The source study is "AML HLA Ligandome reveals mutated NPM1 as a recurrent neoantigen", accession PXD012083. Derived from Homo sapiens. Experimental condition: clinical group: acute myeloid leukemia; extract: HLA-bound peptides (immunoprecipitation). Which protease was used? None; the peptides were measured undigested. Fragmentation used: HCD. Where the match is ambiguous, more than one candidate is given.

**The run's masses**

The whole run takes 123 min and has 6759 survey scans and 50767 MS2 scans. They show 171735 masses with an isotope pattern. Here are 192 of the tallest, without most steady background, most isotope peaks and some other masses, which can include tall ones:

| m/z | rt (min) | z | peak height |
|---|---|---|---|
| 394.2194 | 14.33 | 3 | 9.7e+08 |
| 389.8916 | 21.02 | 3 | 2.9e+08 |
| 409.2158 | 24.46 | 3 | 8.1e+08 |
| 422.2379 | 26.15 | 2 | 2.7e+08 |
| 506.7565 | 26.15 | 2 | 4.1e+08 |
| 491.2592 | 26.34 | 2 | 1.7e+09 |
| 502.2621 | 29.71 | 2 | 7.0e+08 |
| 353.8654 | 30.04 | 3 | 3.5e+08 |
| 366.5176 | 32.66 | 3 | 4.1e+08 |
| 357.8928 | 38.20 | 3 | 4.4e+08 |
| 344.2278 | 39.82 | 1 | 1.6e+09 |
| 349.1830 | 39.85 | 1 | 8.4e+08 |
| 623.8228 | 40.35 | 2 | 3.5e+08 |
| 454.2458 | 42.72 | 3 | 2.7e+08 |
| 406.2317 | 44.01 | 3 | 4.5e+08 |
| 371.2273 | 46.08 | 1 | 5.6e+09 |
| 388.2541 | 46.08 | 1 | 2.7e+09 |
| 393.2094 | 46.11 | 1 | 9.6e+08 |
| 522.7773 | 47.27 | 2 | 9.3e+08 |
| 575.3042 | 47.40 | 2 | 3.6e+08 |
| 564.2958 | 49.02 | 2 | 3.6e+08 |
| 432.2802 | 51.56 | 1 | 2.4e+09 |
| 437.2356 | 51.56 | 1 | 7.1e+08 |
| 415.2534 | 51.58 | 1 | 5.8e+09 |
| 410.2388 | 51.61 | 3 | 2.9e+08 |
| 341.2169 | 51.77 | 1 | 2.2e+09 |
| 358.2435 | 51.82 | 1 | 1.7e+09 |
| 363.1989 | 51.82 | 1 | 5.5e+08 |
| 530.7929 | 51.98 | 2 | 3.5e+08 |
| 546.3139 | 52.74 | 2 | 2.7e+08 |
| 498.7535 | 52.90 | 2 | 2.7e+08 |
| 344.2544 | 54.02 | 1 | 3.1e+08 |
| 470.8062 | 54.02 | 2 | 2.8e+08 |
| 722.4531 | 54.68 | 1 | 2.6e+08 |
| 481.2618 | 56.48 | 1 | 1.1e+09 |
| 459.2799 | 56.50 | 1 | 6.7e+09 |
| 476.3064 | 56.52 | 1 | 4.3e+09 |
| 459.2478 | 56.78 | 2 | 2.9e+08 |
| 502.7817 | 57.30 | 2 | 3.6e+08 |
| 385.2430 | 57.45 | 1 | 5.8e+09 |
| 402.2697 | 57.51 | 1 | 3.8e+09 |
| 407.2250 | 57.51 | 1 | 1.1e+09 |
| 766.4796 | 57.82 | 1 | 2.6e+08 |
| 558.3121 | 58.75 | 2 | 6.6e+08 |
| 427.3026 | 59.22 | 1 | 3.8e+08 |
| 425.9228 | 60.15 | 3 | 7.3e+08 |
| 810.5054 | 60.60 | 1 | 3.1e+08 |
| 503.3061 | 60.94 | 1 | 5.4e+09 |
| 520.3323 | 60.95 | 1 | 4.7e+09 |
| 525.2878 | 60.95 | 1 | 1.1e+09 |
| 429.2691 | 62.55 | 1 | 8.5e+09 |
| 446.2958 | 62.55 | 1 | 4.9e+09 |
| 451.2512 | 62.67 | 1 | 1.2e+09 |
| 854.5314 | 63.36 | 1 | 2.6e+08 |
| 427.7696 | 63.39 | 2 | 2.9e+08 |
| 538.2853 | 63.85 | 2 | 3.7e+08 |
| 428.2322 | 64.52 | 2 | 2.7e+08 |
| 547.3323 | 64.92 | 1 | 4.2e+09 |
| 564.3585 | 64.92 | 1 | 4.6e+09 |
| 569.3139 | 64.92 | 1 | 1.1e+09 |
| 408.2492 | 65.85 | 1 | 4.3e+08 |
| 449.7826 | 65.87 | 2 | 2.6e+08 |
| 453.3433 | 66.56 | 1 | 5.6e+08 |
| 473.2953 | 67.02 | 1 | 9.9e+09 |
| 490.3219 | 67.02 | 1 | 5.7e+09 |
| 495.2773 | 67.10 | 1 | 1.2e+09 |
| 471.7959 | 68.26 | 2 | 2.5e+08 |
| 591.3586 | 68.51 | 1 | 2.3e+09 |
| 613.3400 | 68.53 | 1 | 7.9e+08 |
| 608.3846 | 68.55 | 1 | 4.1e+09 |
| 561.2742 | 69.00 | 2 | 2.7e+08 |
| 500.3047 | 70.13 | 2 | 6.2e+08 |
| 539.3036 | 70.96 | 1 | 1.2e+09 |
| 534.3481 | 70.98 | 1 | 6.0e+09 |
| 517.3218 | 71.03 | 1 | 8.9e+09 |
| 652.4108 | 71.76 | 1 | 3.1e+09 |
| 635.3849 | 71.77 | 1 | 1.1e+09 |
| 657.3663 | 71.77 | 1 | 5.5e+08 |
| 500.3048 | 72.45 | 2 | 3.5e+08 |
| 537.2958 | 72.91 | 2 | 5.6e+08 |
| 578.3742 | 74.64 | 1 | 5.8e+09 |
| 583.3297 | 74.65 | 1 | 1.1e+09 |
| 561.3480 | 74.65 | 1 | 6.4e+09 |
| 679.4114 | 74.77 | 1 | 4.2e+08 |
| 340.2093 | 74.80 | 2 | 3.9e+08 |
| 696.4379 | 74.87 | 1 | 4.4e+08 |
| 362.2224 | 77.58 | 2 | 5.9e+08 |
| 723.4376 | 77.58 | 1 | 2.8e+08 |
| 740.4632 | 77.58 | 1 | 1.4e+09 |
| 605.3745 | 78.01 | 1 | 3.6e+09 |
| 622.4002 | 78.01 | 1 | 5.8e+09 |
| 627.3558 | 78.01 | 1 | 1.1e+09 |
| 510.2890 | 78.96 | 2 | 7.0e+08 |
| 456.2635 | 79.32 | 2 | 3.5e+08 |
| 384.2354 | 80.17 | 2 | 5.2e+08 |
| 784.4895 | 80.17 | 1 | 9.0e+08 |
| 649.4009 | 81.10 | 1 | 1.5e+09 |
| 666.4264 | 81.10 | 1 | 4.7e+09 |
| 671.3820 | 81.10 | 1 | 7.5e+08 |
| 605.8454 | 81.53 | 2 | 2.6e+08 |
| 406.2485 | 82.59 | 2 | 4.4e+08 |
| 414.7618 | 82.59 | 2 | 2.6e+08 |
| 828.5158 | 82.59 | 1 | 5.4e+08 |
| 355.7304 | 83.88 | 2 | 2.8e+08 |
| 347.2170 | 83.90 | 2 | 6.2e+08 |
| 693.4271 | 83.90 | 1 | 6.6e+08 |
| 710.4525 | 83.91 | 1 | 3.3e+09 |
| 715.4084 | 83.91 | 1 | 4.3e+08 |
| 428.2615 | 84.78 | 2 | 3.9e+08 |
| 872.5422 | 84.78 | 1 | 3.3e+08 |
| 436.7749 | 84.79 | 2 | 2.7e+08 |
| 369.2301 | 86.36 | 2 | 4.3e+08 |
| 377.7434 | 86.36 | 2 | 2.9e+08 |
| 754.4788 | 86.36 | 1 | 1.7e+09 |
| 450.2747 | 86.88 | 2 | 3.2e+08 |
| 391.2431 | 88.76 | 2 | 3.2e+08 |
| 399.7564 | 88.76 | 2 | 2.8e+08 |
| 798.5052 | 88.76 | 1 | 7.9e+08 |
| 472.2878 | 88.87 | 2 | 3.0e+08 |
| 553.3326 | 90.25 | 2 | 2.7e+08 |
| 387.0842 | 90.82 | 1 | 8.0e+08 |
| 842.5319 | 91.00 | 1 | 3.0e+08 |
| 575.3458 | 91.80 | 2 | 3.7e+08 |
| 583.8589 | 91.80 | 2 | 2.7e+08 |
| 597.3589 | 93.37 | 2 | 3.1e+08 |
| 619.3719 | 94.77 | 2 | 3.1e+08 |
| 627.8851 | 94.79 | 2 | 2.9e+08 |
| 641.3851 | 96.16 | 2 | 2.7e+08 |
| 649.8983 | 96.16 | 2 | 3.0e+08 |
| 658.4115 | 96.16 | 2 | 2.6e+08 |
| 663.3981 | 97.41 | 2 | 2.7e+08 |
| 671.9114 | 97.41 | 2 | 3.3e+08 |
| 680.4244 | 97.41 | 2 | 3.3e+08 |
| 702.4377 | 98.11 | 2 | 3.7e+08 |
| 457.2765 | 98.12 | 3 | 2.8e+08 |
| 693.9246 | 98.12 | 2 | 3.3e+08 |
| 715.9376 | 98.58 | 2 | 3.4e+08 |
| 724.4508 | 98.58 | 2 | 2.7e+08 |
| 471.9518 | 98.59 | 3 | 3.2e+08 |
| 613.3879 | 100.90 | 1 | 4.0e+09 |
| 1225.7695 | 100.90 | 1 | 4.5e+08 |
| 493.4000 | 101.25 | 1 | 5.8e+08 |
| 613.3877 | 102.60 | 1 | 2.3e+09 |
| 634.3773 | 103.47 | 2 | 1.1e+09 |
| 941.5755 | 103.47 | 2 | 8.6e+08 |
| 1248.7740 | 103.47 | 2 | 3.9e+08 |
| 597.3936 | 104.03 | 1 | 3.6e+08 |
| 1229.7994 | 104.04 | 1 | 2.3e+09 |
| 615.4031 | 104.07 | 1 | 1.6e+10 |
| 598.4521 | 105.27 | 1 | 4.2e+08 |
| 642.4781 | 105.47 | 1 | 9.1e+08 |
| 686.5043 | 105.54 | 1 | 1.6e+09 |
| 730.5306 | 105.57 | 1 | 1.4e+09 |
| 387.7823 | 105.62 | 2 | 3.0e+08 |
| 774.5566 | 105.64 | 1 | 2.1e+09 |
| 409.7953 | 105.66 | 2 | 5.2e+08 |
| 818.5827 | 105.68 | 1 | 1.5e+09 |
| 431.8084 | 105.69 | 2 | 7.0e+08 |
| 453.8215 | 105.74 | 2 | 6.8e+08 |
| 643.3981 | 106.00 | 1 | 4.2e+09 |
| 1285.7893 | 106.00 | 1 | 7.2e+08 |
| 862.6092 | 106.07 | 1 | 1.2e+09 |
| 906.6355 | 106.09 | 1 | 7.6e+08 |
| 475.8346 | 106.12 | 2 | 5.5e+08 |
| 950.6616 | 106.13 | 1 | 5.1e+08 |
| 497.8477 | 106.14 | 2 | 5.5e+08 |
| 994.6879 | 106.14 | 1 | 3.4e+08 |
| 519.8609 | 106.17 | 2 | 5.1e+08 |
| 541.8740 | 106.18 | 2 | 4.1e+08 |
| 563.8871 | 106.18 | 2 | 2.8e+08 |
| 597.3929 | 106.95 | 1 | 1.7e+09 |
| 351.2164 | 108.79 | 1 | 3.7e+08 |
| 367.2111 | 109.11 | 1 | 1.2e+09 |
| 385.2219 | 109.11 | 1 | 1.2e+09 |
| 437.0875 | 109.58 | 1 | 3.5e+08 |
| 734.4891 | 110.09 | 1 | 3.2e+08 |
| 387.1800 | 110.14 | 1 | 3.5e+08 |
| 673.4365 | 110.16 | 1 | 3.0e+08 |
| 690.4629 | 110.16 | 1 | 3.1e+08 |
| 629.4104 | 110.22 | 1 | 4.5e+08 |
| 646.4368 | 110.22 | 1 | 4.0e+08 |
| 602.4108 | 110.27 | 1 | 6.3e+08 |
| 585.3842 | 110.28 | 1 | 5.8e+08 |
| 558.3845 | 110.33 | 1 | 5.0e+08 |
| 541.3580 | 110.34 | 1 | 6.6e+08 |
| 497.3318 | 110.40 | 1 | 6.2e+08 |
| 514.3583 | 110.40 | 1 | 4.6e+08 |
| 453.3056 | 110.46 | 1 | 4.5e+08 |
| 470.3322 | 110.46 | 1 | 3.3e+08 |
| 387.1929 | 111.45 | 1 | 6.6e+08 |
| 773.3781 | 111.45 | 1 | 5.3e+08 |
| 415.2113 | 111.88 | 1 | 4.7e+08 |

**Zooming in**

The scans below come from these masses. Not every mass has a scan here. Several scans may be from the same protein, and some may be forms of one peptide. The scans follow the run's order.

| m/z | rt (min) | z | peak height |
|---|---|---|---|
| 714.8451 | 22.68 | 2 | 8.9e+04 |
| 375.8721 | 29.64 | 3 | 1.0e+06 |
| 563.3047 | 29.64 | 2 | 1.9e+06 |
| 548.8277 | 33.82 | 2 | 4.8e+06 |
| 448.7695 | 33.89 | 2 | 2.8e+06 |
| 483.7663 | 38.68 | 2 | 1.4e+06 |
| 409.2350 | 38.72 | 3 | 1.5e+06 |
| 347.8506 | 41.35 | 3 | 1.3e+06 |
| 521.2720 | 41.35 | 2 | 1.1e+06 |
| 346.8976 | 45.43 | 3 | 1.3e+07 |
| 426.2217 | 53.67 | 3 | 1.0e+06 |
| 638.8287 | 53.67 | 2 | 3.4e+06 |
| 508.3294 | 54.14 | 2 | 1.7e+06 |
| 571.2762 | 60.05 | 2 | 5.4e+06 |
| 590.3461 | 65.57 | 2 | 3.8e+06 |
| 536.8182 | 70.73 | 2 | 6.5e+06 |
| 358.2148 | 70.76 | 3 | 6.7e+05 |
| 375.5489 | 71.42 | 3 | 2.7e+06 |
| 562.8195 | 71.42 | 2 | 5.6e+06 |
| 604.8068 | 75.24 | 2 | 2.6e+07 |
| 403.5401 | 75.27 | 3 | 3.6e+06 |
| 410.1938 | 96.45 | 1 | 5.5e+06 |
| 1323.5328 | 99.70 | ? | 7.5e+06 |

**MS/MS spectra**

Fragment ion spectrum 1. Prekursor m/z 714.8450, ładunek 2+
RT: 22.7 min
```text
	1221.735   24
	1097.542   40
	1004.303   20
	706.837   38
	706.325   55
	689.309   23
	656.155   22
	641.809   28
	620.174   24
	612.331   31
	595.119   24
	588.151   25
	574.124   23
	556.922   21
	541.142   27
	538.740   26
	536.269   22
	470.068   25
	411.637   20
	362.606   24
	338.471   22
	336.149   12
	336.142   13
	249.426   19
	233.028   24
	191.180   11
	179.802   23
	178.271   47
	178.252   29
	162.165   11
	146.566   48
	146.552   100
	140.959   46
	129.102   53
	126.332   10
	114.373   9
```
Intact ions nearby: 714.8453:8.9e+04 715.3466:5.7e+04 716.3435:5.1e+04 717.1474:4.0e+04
Explained peaks: none made
Top hit: no peptide assigned

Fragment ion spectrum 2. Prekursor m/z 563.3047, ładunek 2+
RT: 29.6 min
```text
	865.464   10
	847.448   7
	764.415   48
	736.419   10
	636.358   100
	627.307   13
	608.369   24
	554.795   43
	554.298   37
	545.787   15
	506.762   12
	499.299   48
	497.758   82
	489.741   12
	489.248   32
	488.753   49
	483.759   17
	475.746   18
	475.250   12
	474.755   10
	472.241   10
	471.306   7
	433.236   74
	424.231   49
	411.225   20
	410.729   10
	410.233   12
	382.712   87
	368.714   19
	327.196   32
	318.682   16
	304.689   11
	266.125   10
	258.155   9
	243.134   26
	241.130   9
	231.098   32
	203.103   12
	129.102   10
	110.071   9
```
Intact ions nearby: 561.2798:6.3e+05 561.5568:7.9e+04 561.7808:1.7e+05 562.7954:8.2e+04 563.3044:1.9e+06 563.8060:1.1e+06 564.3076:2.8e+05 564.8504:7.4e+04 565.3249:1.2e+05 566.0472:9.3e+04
Explained peaks:
- y5, 627.31
- b2 +TR, 258.16
- b4 +LQ, 499.30
- b5 +H, 636.36
- b5++, 318.68
- b6 +Q, 764.42
- b6++, 382.71
- b7 +T, 865.46
- b7++, 433.24
- b8++ +E, 497.76
- y2-H2O, 243.13
- y4-H2O, 472.24
- b2-NH3, 241.13
- b7-H2O, 847.45
- b7-H2O++, 424.23
- b8-H2O++, 488.75
- b8-NH3++, 489.25
- a4, 471.31
- a6, 736.42
- precursor-H2O++, 554.30
- precursor-NH3++, 554.80
- TE-CO internal, 203.10
- TE internal, 231.10
- QH internal, 266.13
- immonium H, 110.07
Top hit: TRLQHQTEL - 99%

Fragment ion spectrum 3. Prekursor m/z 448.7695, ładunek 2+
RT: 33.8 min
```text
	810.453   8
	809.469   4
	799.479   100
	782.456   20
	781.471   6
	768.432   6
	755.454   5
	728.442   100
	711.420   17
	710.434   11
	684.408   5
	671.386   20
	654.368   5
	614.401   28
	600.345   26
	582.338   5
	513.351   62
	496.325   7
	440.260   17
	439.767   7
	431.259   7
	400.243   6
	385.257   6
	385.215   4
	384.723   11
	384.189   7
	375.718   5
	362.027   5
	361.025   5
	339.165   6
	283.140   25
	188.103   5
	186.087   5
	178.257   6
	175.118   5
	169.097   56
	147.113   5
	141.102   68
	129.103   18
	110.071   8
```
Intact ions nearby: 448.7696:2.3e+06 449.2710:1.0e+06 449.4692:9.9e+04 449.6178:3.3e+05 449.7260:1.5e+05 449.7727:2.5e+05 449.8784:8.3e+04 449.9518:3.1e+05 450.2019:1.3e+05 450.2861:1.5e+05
Explained peaks:
- y1 +K, 147.11
- y4 +PLR, 513.35
- y5 +T, 614.40
- y6 +N, 728.44
- y7 +A, 799.48
- y7++, 400.24
- b2 +PA, 169.10
- b3 +N, 283.14
- b4 +T, 384.19
- b7++ +PLR, 375.72
- y1-H2O, 129.10
- y4-NH3, 496.33
- y6-H2O, 710.43
- y6-NH3, 711.42
- y7-H2O, 781.47
- y7-NH3, 782.46
- a2, 141.10
- precursor-H2O++, 439.77
- precursor-NH3++, 440.26
- AN internal, 186.09
Top hit: PANTPLRK - 99%

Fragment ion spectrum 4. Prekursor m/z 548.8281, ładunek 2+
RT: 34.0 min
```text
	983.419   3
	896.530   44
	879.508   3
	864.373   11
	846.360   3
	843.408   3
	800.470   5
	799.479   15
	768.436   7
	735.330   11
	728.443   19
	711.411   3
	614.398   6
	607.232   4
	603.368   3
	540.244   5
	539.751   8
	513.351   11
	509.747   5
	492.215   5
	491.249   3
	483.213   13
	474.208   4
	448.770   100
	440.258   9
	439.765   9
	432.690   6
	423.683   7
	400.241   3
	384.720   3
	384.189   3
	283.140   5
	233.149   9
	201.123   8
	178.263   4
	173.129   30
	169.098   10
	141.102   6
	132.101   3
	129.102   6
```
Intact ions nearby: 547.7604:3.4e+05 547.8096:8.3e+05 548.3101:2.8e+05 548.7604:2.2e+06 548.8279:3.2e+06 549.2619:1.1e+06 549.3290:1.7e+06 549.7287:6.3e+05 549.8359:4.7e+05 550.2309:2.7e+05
Against scan 3, the neutral mass is about 200.12 Da heavier. Recurring here: that scan's y4, y5, y6, y7 and y7++.
Explained peaks:
- y4, 513.35
- y5 +T, 614.40
- y6 +N, 728.44
- y7 +A, 799.48
- y7++, 400.24
- y8 +P, 896.53
- y8++, 448.77
- b2 +SL, 201.12
- y1-H2O, 129.10
- y6-NH3, 711.41
- y8-NH3, 879.51
- y8-H2O++, 439.77
- y8-NH3++, 440.26
- a2, 173.13
- PA-CO internal, 141.10
- PA internal, 169.10
- PAN internal, 283.14
- PANT internal, 384.19
Top hit: SLPANTPLRK - 99%

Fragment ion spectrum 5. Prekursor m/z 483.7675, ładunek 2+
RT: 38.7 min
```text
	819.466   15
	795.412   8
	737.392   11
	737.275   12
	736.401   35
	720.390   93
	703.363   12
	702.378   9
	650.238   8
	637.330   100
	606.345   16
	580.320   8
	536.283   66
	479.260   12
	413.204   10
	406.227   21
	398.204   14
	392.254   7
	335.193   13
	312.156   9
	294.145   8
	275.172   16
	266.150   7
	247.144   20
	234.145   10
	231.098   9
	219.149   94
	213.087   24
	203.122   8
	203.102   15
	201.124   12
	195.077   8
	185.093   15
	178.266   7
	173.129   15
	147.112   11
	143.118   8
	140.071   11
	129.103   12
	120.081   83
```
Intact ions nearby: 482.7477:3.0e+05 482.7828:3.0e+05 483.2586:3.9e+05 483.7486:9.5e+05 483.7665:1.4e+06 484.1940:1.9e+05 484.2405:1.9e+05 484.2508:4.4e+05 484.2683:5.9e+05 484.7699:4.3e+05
Explained peaks:
- y1 +K, 147.11
- y2 +S, 234.15
- y3 +T, 335.19
- y4 +A, 406.23
- y6 +SI, 606.35
- y7 +N, 720.39
- b2 +FV, 247.14
- y1-H2O, 129.10
- y7-H2O, 702.38
- y7-NH3, 703.36
- a2, 219.15
- SI-CO internal, 173.13
- SI internal, 201.12
- immonium F, 120.08
Top hit: FVNSIATSK - 99%
Probably mixed in: ETVTGGFGAK, 2+, precursor 483.75. Ions: b2 231.10, y3 275.17, y5 479.26, y6 536.28, y7 637.33, y8 736.40

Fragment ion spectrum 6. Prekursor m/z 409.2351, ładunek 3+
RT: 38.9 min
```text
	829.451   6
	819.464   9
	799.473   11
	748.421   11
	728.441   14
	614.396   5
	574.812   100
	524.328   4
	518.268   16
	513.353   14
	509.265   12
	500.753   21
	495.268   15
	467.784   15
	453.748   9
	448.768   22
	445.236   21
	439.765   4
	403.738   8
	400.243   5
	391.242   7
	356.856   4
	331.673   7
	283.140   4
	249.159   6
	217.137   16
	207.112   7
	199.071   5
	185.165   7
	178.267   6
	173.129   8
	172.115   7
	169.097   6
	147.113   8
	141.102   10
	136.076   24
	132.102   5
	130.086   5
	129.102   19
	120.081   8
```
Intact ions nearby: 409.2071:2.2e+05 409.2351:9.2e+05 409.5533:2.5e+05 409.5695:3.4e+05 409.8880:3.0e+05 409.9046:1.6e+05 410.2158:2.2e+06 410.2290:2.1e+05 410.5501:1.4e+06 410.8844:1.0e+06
Compared with scan 4, the neutral mass is about 129.04 Da heavier. The peaks in common include that scan's y4, y5, y6, y7, y7++ and y8++.
Explained peaks:
- y1 +K, 147.11
- y4 +PLR, 513.35
- y5 +T, 614.40
- y6 +N, 728.44
- y7 +A, 799.47
- y7++, 400.24
- y8++ +P, 448.77
- y1-H2O, 129.10
- y1-NH3, 130.09
- y7-H2O++, 391.24
- y8-H2O++, 439.77
- b2-H2O, 199.07
- PAN internal, 283.14
Top hit: ESLPANTPLRK - 99%

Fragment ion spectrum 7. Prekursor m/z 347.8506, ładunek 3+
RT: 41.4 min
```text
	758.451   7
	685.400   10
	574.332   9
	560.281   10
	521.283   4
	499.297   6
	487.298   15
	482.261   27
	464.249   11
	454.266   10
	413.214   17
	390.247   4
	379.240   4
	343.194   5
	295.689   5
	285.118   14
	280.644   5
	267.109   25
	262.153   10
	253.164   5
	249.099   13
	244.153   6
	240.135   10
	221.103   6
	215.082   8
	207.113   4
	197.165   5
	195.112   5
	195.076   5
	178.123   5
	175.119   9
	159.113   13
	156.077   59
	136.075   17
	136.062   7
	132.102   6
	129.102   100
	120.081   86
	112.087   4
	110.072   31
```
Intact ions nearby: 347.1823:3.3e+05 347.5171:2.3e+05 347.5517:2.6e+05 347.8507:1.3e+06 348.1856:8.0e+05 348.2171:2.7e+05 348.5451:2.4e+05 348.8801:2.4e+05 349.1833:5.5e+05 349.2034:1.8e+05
Explained peaks:
- y1 +H, 156.08
- y2 +E, 285.12
- y3 +K, 413.21
- y3++, 207.11
- y4 +F, 560.28
- y4++, 280.64
- b4, 482.26
- y2-H2O, 267.11
- b4-H2O, 464.25
- a4, 454.27
- immonium H, 110.07
- immonium F, 120.08
Top hit: [-17.0265]-QEKLFKEH - 99%

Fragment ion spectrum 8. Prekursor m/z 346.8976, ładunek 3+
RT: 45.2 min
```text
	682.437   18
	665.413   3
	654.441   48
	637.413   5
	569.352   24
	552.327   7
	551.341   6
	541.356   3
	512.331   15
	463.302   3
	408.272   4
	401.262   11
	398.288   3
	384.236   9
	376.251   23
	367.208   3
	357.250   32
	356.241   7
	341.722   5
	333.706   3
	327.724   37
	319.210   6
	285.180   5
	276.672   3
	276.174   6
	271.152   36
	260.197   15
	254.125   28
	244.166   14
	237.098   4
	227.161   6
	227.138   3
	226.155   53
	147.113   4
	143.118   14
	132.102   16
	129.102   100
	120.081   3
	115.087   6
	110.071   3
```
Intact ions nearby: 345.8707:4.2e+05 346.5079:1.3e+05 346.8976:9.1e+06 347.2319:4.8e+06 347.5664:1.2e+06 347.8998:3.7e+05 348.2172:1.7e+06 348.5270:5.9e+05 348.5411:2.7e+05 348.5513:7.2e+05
Explained peaks:
- y1 +L, 132.10
- y2 +K, 260.20
- y3 +P, 357.25
- b2 +NR, 271.15
- b3 +I, 384.24
- b4 +K, 512.33
- b5 +G, 569.35
- b5++, 285.18
- b6 +I, 682.44
- b6++, 341.72
- b2-NH3, 254.13
- b3-NH3, 367.21
- b5-H2O, 551.34
- b5-NH3, 552.33
- b5-H2O++, 276.17
- b6-NH3, 665.41
- a3, 356.24
- a5, 541.36
- a6, 654.44
- PK internal, 226.16
- RIK internal, 398.29
Top hit: NRIKGIPKL - 99%

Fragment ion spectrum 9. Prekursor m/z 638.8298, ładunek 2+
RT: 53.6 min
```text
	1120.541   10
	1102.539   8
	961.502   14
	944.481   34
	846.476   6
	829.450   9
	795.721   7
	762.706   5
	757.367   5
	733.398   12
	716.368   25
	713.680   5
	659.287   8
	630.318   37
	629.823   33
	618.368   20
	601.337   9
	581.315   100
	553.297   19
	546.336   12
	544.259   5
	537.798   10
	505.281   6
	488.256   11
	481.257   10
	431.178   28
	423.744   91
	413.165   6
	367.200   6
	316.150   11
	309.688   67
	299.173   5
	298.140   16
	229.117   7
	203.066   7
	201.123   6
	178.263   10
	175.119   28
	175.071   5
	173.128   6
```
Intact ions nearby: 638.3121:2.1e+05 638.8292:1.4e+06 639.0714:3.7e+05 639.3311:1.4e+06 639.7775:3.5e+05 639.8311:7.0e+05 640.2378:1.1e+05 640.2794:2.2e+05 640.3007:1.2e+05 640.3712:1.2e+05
Explained peaks:
- y1 +R, 175.12
- y4 +SSR, 505.28
- y5 +I, 618.37
- y5++, 309.69
- y6 +D, 733.40
- y6++, 367.20
- y7 +I, 846.48
- y7++, 423.74
- y8 +D, 961.50
- y8++, 481.26
- y9++ +I, 537.80
- y10++ +S, 581.32
- b2 +DS, 203.07
- b3 +I, 316.15
- b4 +D, 431.18
- b5 +I, 544.26
- b6 +D, 659.29
- b10, 1102.54
- y4-NH3, 488.26
- y5-NH3, 601.34
- y6-NH3, 716.37
- y7-NH3, 829.45
- y8-NH3, 944.48
- b3-H2O, 298.14
- b4-H2O, 413.17
- a2, 175.07
- precursor-H2O++, 629.82
- precursor-NH3++, 630.32
- SI-CO internal, 173.13
- SI internal, 201.12
- ID internal, 229.12
Top hit: DSIDIDISSRR - 99%

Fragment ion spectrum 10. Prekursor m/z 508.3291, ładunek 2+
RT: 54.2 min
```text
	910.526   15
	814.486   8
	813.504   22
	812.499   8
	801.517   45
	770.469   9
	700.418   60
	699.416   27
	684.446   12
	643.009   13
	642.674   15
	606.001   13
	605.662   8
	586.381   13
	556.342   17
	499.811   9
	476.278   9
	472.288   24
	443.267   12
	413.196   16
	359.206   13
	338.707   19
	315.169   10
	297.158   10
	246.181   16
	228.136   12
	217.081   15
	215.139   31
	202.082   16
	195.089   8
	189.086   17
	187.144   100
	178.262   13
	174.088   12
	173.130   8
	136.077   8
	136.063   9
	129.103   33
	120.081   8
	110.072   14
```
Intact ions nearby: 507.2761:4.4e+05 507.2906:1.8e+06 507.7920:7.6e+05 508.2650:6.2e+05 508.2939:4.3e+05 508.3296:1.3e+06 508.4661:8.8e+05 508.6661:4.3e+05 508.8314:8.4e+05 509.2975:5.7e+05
Explained peaks: none made
Top hit: no reliable match
Seems to contain ions of: NSINIISPR, 2+, precursor 507.29. Ions: b2 202.08, b3 315.17, y3 359.21, y4 472.29, y6 699.42, y7 812.50

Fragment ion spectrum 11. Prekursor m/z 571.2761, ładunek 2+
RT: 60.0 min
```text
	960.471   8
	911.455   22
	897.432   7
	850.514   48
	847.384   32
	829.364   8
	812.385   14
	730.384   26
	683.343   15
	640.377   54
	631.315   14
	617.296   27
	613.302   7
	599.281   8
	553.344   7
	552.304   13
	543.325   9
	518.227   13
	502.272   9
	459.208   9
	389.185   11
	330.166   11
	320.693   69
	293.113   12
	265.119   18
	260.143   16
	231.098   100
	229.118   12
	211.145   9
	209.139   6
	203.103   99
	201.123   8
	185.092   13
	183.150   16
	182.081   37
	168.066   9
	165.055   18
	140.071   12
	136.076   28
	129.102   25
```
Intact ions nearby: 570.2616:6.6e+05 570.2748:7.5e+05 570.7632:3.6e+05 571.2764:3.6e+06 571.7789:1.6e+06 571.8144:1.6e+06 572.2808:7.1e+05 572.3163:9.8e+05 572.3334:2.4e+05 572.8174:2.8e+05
Explained peaks:
- y1 +Y, 182.08
- y4 +KEI, 552.30
- y5 +M, 683.34
- y6 +E, 812.39
- y7 +V, 911.46
- b2 +TE, 231.10
- b3 +V, 330.17
- b4 +E, 459.21
- b7 +MKE, 847.38
- b8 +I, 960.47
- a2, 203.10
- EV-CO internal, 201.12
- EV internal, 229.12
- MK internal, 260.14
- EMK internal, 389.19
- MKEI internal, 502.27
- EMKE internal, 518.23
- immonium Y, 136.08
Top hit: TEVEMKEIY - 99%

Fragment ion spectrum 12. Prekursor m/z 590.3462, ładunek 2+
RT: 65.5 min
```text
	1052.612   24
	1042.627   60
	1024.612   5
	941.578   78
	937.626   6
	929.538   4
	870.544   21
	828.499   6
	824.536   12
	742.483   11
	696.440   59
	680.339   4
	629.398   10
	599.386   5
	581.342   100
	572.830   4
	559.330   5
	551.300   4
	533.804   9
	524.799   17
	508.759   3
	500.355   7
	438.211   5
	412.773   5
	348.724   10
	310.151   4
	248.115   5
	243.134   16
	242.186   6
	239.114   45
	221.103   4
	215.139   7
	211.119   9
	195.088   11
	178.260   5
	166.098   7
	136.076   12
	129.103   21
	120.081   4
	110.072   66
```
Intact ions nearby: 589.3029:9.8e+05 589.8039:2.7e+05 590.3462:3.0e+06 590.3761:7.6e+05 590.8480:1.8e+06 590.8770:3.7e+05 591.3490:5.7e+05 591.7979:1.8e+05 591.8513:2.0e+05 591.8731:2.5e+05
Explained peaks:
- y4, 500.36
- y5 +E, 629.40
- y6 +I, 742.48
- y7 +Q, 870.54
- y8 +A, 941.58
- y9 +T, 1042.63
- b2 +HT, 239.11
- b3 +A, 310.15
- b4 +Q, 438.21
- b5 +I, 551.30
- b6 +E, 680.34
- b9++ +IVR, 524.80
- y9-H2O, 1024.61
- b2-H2O, 221.10
- a2, 211.12
- precursor-H2O++, 581.34
- immonium H, 110.07
Top hit: HTAQIEIVRL - 99%
Probably mixed in: ELIKPPTILR, 2+, precursor 590.38. Ions: b2 243.13, y5 599.39, y6 696.44, y7 824.54, y8 937.63

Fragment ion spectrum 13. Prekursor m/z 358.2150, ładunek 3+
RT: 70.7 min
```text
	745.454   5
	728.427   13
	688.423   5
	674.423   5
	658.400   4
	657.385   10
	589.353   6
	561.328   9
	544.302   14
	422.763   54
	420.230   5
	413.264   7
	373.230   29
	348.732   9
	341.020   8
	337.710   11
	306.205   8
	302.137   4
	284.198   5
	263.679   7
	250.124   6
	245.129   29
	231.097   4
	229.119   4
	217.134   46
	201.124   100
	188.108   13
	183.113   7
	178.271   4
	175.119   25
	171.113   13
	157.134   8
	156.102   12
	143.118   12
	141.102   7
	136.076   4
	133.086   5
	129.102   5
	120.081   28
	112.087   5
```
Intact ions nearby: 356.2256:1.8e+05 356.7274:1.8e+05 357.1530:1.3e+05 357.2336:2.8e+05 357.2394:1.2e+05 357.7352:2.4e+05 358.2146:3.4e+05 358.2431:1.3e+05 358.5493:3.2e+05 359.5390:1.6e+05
Explained peaks:
- y1 +R, 175.12
- y4 +MVR, 561.33
- y5 +L, 674.42
- y5++, 337.71
- y6 +A, 745.45
- y6++, 373.23
- y7++ +V, 422.76
- b2 +DI, 229.12
- y3-NH3, 413.26
- y4-NH3, 544.30
- y5-NH3, 657.39
- y6-NH3, 728.43
- a2, 201.12
- VA-CO internal, 143.12
- VA internal, 171.11
- IVA internal, 284.20
- immonium R-NH3, 112.09
Top hit: DIVALMVRR - 99%

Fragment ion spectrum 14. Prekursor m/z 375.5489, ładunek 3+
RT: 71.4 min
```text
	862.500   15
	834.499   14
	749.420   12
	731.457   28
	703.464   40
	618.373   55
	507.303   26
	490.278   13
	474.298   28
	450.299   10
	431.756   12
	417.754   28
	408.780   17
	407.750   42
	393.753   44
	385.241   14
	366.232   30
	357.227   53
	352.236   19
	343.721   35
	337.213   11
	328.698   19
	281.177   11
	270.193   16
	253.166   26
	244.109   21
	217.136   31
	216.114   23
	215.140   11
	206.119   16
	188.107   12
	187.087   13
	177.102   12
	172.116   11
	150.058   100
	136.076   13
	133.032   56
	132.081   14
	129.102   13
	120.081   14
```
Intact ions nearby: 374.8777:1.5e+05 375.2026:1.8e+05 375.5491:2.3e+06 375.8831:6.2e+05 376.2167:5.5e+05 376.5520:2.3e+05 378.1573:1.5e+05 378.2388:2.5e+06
Explained peaks:
- y1 +M, 150.06
- b2 +LR, 270.19
- b4 +YG, 490.28
- b5 +K, 618.37
- b6 +I, 731.46
- b6++, 366.23
- b7 +M, 862.50
- b7++, 431.76
- b2-NH3, 253.17
- b6-H2O++, 357.23
- a6, 703.46
- a7, 834.50
- immonium Y, 136.08
Top hit: LRYGKIMIM - 99%

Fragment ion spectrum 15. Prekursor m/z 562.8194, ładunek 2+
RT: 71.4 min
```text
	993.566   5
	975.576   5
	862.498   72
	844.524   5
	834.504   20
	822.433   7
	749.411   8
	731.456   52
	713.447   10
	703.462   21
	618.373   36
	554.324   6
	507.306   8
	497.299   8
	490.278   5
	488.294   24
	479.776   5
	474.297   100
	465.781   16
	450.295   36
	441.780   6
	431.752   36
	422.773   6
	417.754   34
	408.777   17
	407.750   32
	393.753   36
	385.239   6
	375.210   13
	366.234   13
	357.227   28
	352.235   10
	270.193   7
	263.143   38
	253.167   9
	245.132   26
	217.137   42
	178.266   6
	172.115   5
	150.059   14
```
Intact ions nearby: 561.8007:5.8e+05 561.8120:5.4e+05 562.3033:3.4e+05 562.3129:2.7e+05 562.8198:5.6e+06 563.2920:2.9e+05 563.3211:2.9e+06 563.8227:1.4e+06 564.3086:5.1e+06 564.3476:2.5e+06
Same neutral mass as scan 14, at another charge and at about the same time. Recurring here: scan 14's b2, b4, b5, b6, b6++, b7, b7++ and y1.
Explained peaks:
- y1 +M, 150.06
- y2 +I, 263.14
- b2 +LR, 270.19
- b4 +YG, 490.28
- b5 +K, 618.37
- b6 +I, 731.46
- b6++, 366.23
- b7 +M, 862.50
- b7++, 431.75
- b8 +I, 975.58
- b8++, 488.29
- y2-H2O, 245.13
- b2-NH3, 253.17
- b6-H2O, 713.45
- b6-H2O++, 357.23
- b8-NH3++, 479.78
- a6, 703.46
- a7, 834.50
Top hit: LRYGKIMIM - 99%

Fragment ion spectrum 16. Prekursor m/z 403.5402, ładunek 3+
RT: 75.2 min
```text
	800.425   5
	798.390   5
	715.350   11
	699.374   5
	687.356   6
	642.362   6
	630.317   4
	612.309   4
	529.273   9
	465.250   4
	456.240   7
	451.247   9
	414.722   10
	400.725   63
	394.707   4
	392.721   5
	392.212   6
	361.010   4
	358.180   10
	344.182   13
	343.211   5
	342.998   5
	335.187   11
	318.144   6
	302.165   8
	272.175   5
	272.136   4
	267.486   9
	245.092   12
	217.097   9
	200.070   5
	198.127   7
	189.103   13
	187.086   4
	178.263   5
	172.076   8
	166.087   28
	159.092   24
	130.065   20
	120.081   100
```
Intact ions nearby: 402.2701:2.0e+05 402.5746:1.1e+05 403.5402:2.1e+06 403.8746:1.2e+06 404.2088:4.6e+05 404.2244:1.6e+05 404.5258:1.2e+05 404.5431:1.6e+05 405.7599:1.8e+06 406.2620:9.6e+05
Explained peaks:
- y1 +F, 166.09
- b2 +DR, 272.14
- b4 +KE, 529.27
- b5 +W, 715.35
- b5++, 358.18
- b6++ +L, 414.72
- b7++ +T, 465.25
- b7-H2O++, 456.24
- a5, 687.36
- immonium F, 120.08
- immonium W, 159.09
Top hit: DRKEWLTNF - 99%

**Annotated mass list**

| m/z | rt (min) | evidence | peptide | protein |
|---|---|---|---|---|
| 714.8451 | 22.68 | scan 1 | unknown | - |
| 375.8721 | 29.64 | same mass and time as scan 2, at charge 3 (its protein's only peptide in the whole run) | TRLQHQTEL | TAOK2 (rests on one peptide) |
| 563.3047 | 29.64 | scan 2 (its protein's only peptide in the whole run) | TRLQHQTEL | TAOK2 (rests on one peptide) |
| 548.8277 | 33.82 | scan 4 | SLPANTPLRK | CDCA2 |
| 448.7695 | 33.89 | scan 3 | PANTPLRK | CDCA2 |
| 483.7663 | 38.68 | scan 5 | FVNSIATSK | TOP2A |
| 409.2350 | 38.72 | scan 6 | ESLPANTPLRK | CDCA2 |
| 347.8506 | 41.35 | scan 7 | [-17.0265]-QEKLFKEH | KMT5B |
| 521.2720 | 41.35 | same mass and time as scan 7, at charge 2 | [-17.0265]-QEKLFKEH | KMT5B |
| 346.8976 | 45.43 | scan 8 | NRIKGIPKL | TOP2A |
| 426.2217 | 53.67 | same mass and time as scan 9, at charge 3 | DSIDIDISSRR | KMT5B |
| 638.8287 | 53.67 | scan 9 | DSIDIDISSRR | KMT5B |
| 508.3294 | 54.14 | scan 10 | unknown | - |
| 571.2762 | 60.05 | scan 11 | TEVEMKEIY | ITPR1 (or a close relative) |
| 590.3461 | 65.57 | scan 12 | HTAQIEIVRL | ITPR1 |
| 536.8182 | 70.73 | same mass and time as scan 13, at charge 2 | DIVALMVRR | TOP2A |
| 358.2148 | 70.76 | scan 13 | DIVALMVRR | TOP2A |
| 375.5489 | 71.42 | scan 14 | LRYGKIMIM | TOP2A (or a close relative) |
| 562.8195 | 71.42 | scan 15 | LRYGKIMIM | TOP2A (or a close relative) |
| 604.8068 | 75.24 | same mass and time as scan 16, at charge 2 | DRKEWLTNF | TOP2A (or a close relative) |
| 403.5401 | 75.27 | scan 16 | DRKEWLTNF | TOP2A (or a close relative) |
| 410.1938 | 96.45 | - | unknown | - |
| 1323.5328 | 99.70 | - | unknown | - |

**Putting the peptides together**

- Scans 3, 4 and 6: 3 peptides of Cell division cycle-associated protein 2 (CDCA2, Q69YH5). These scans cover residues 406-416 of its 1023 residues.
- Scans 5, 8, 13, 14, 15 and 16: 5 peptides of DNA topoisomerase 2-alpha (TOP2A, P11388). These scans cover residues 234-242, 313-321, 433-441, 531-539 and 660-668 of its 1531 residues. 2 of the peptides could also come from a close relative.
- Scans 7 and 9: 2 peptides of Histone-lysine N-methyltransferase KMT5B (KMT5B, Q4FZB7). These scans cover residues 174-181 and 865-875 of its 885 residues.
- Scans 11 and 12: 2 peptides of Inositol 1,4,5-trisphosphate-gated calcium channel ITPR1 (ITPR1, Q14643). These scans cover residues 1443-1451 and 2200-2209 of its 2758 residues. 1 of the peptides could also come from a close relative.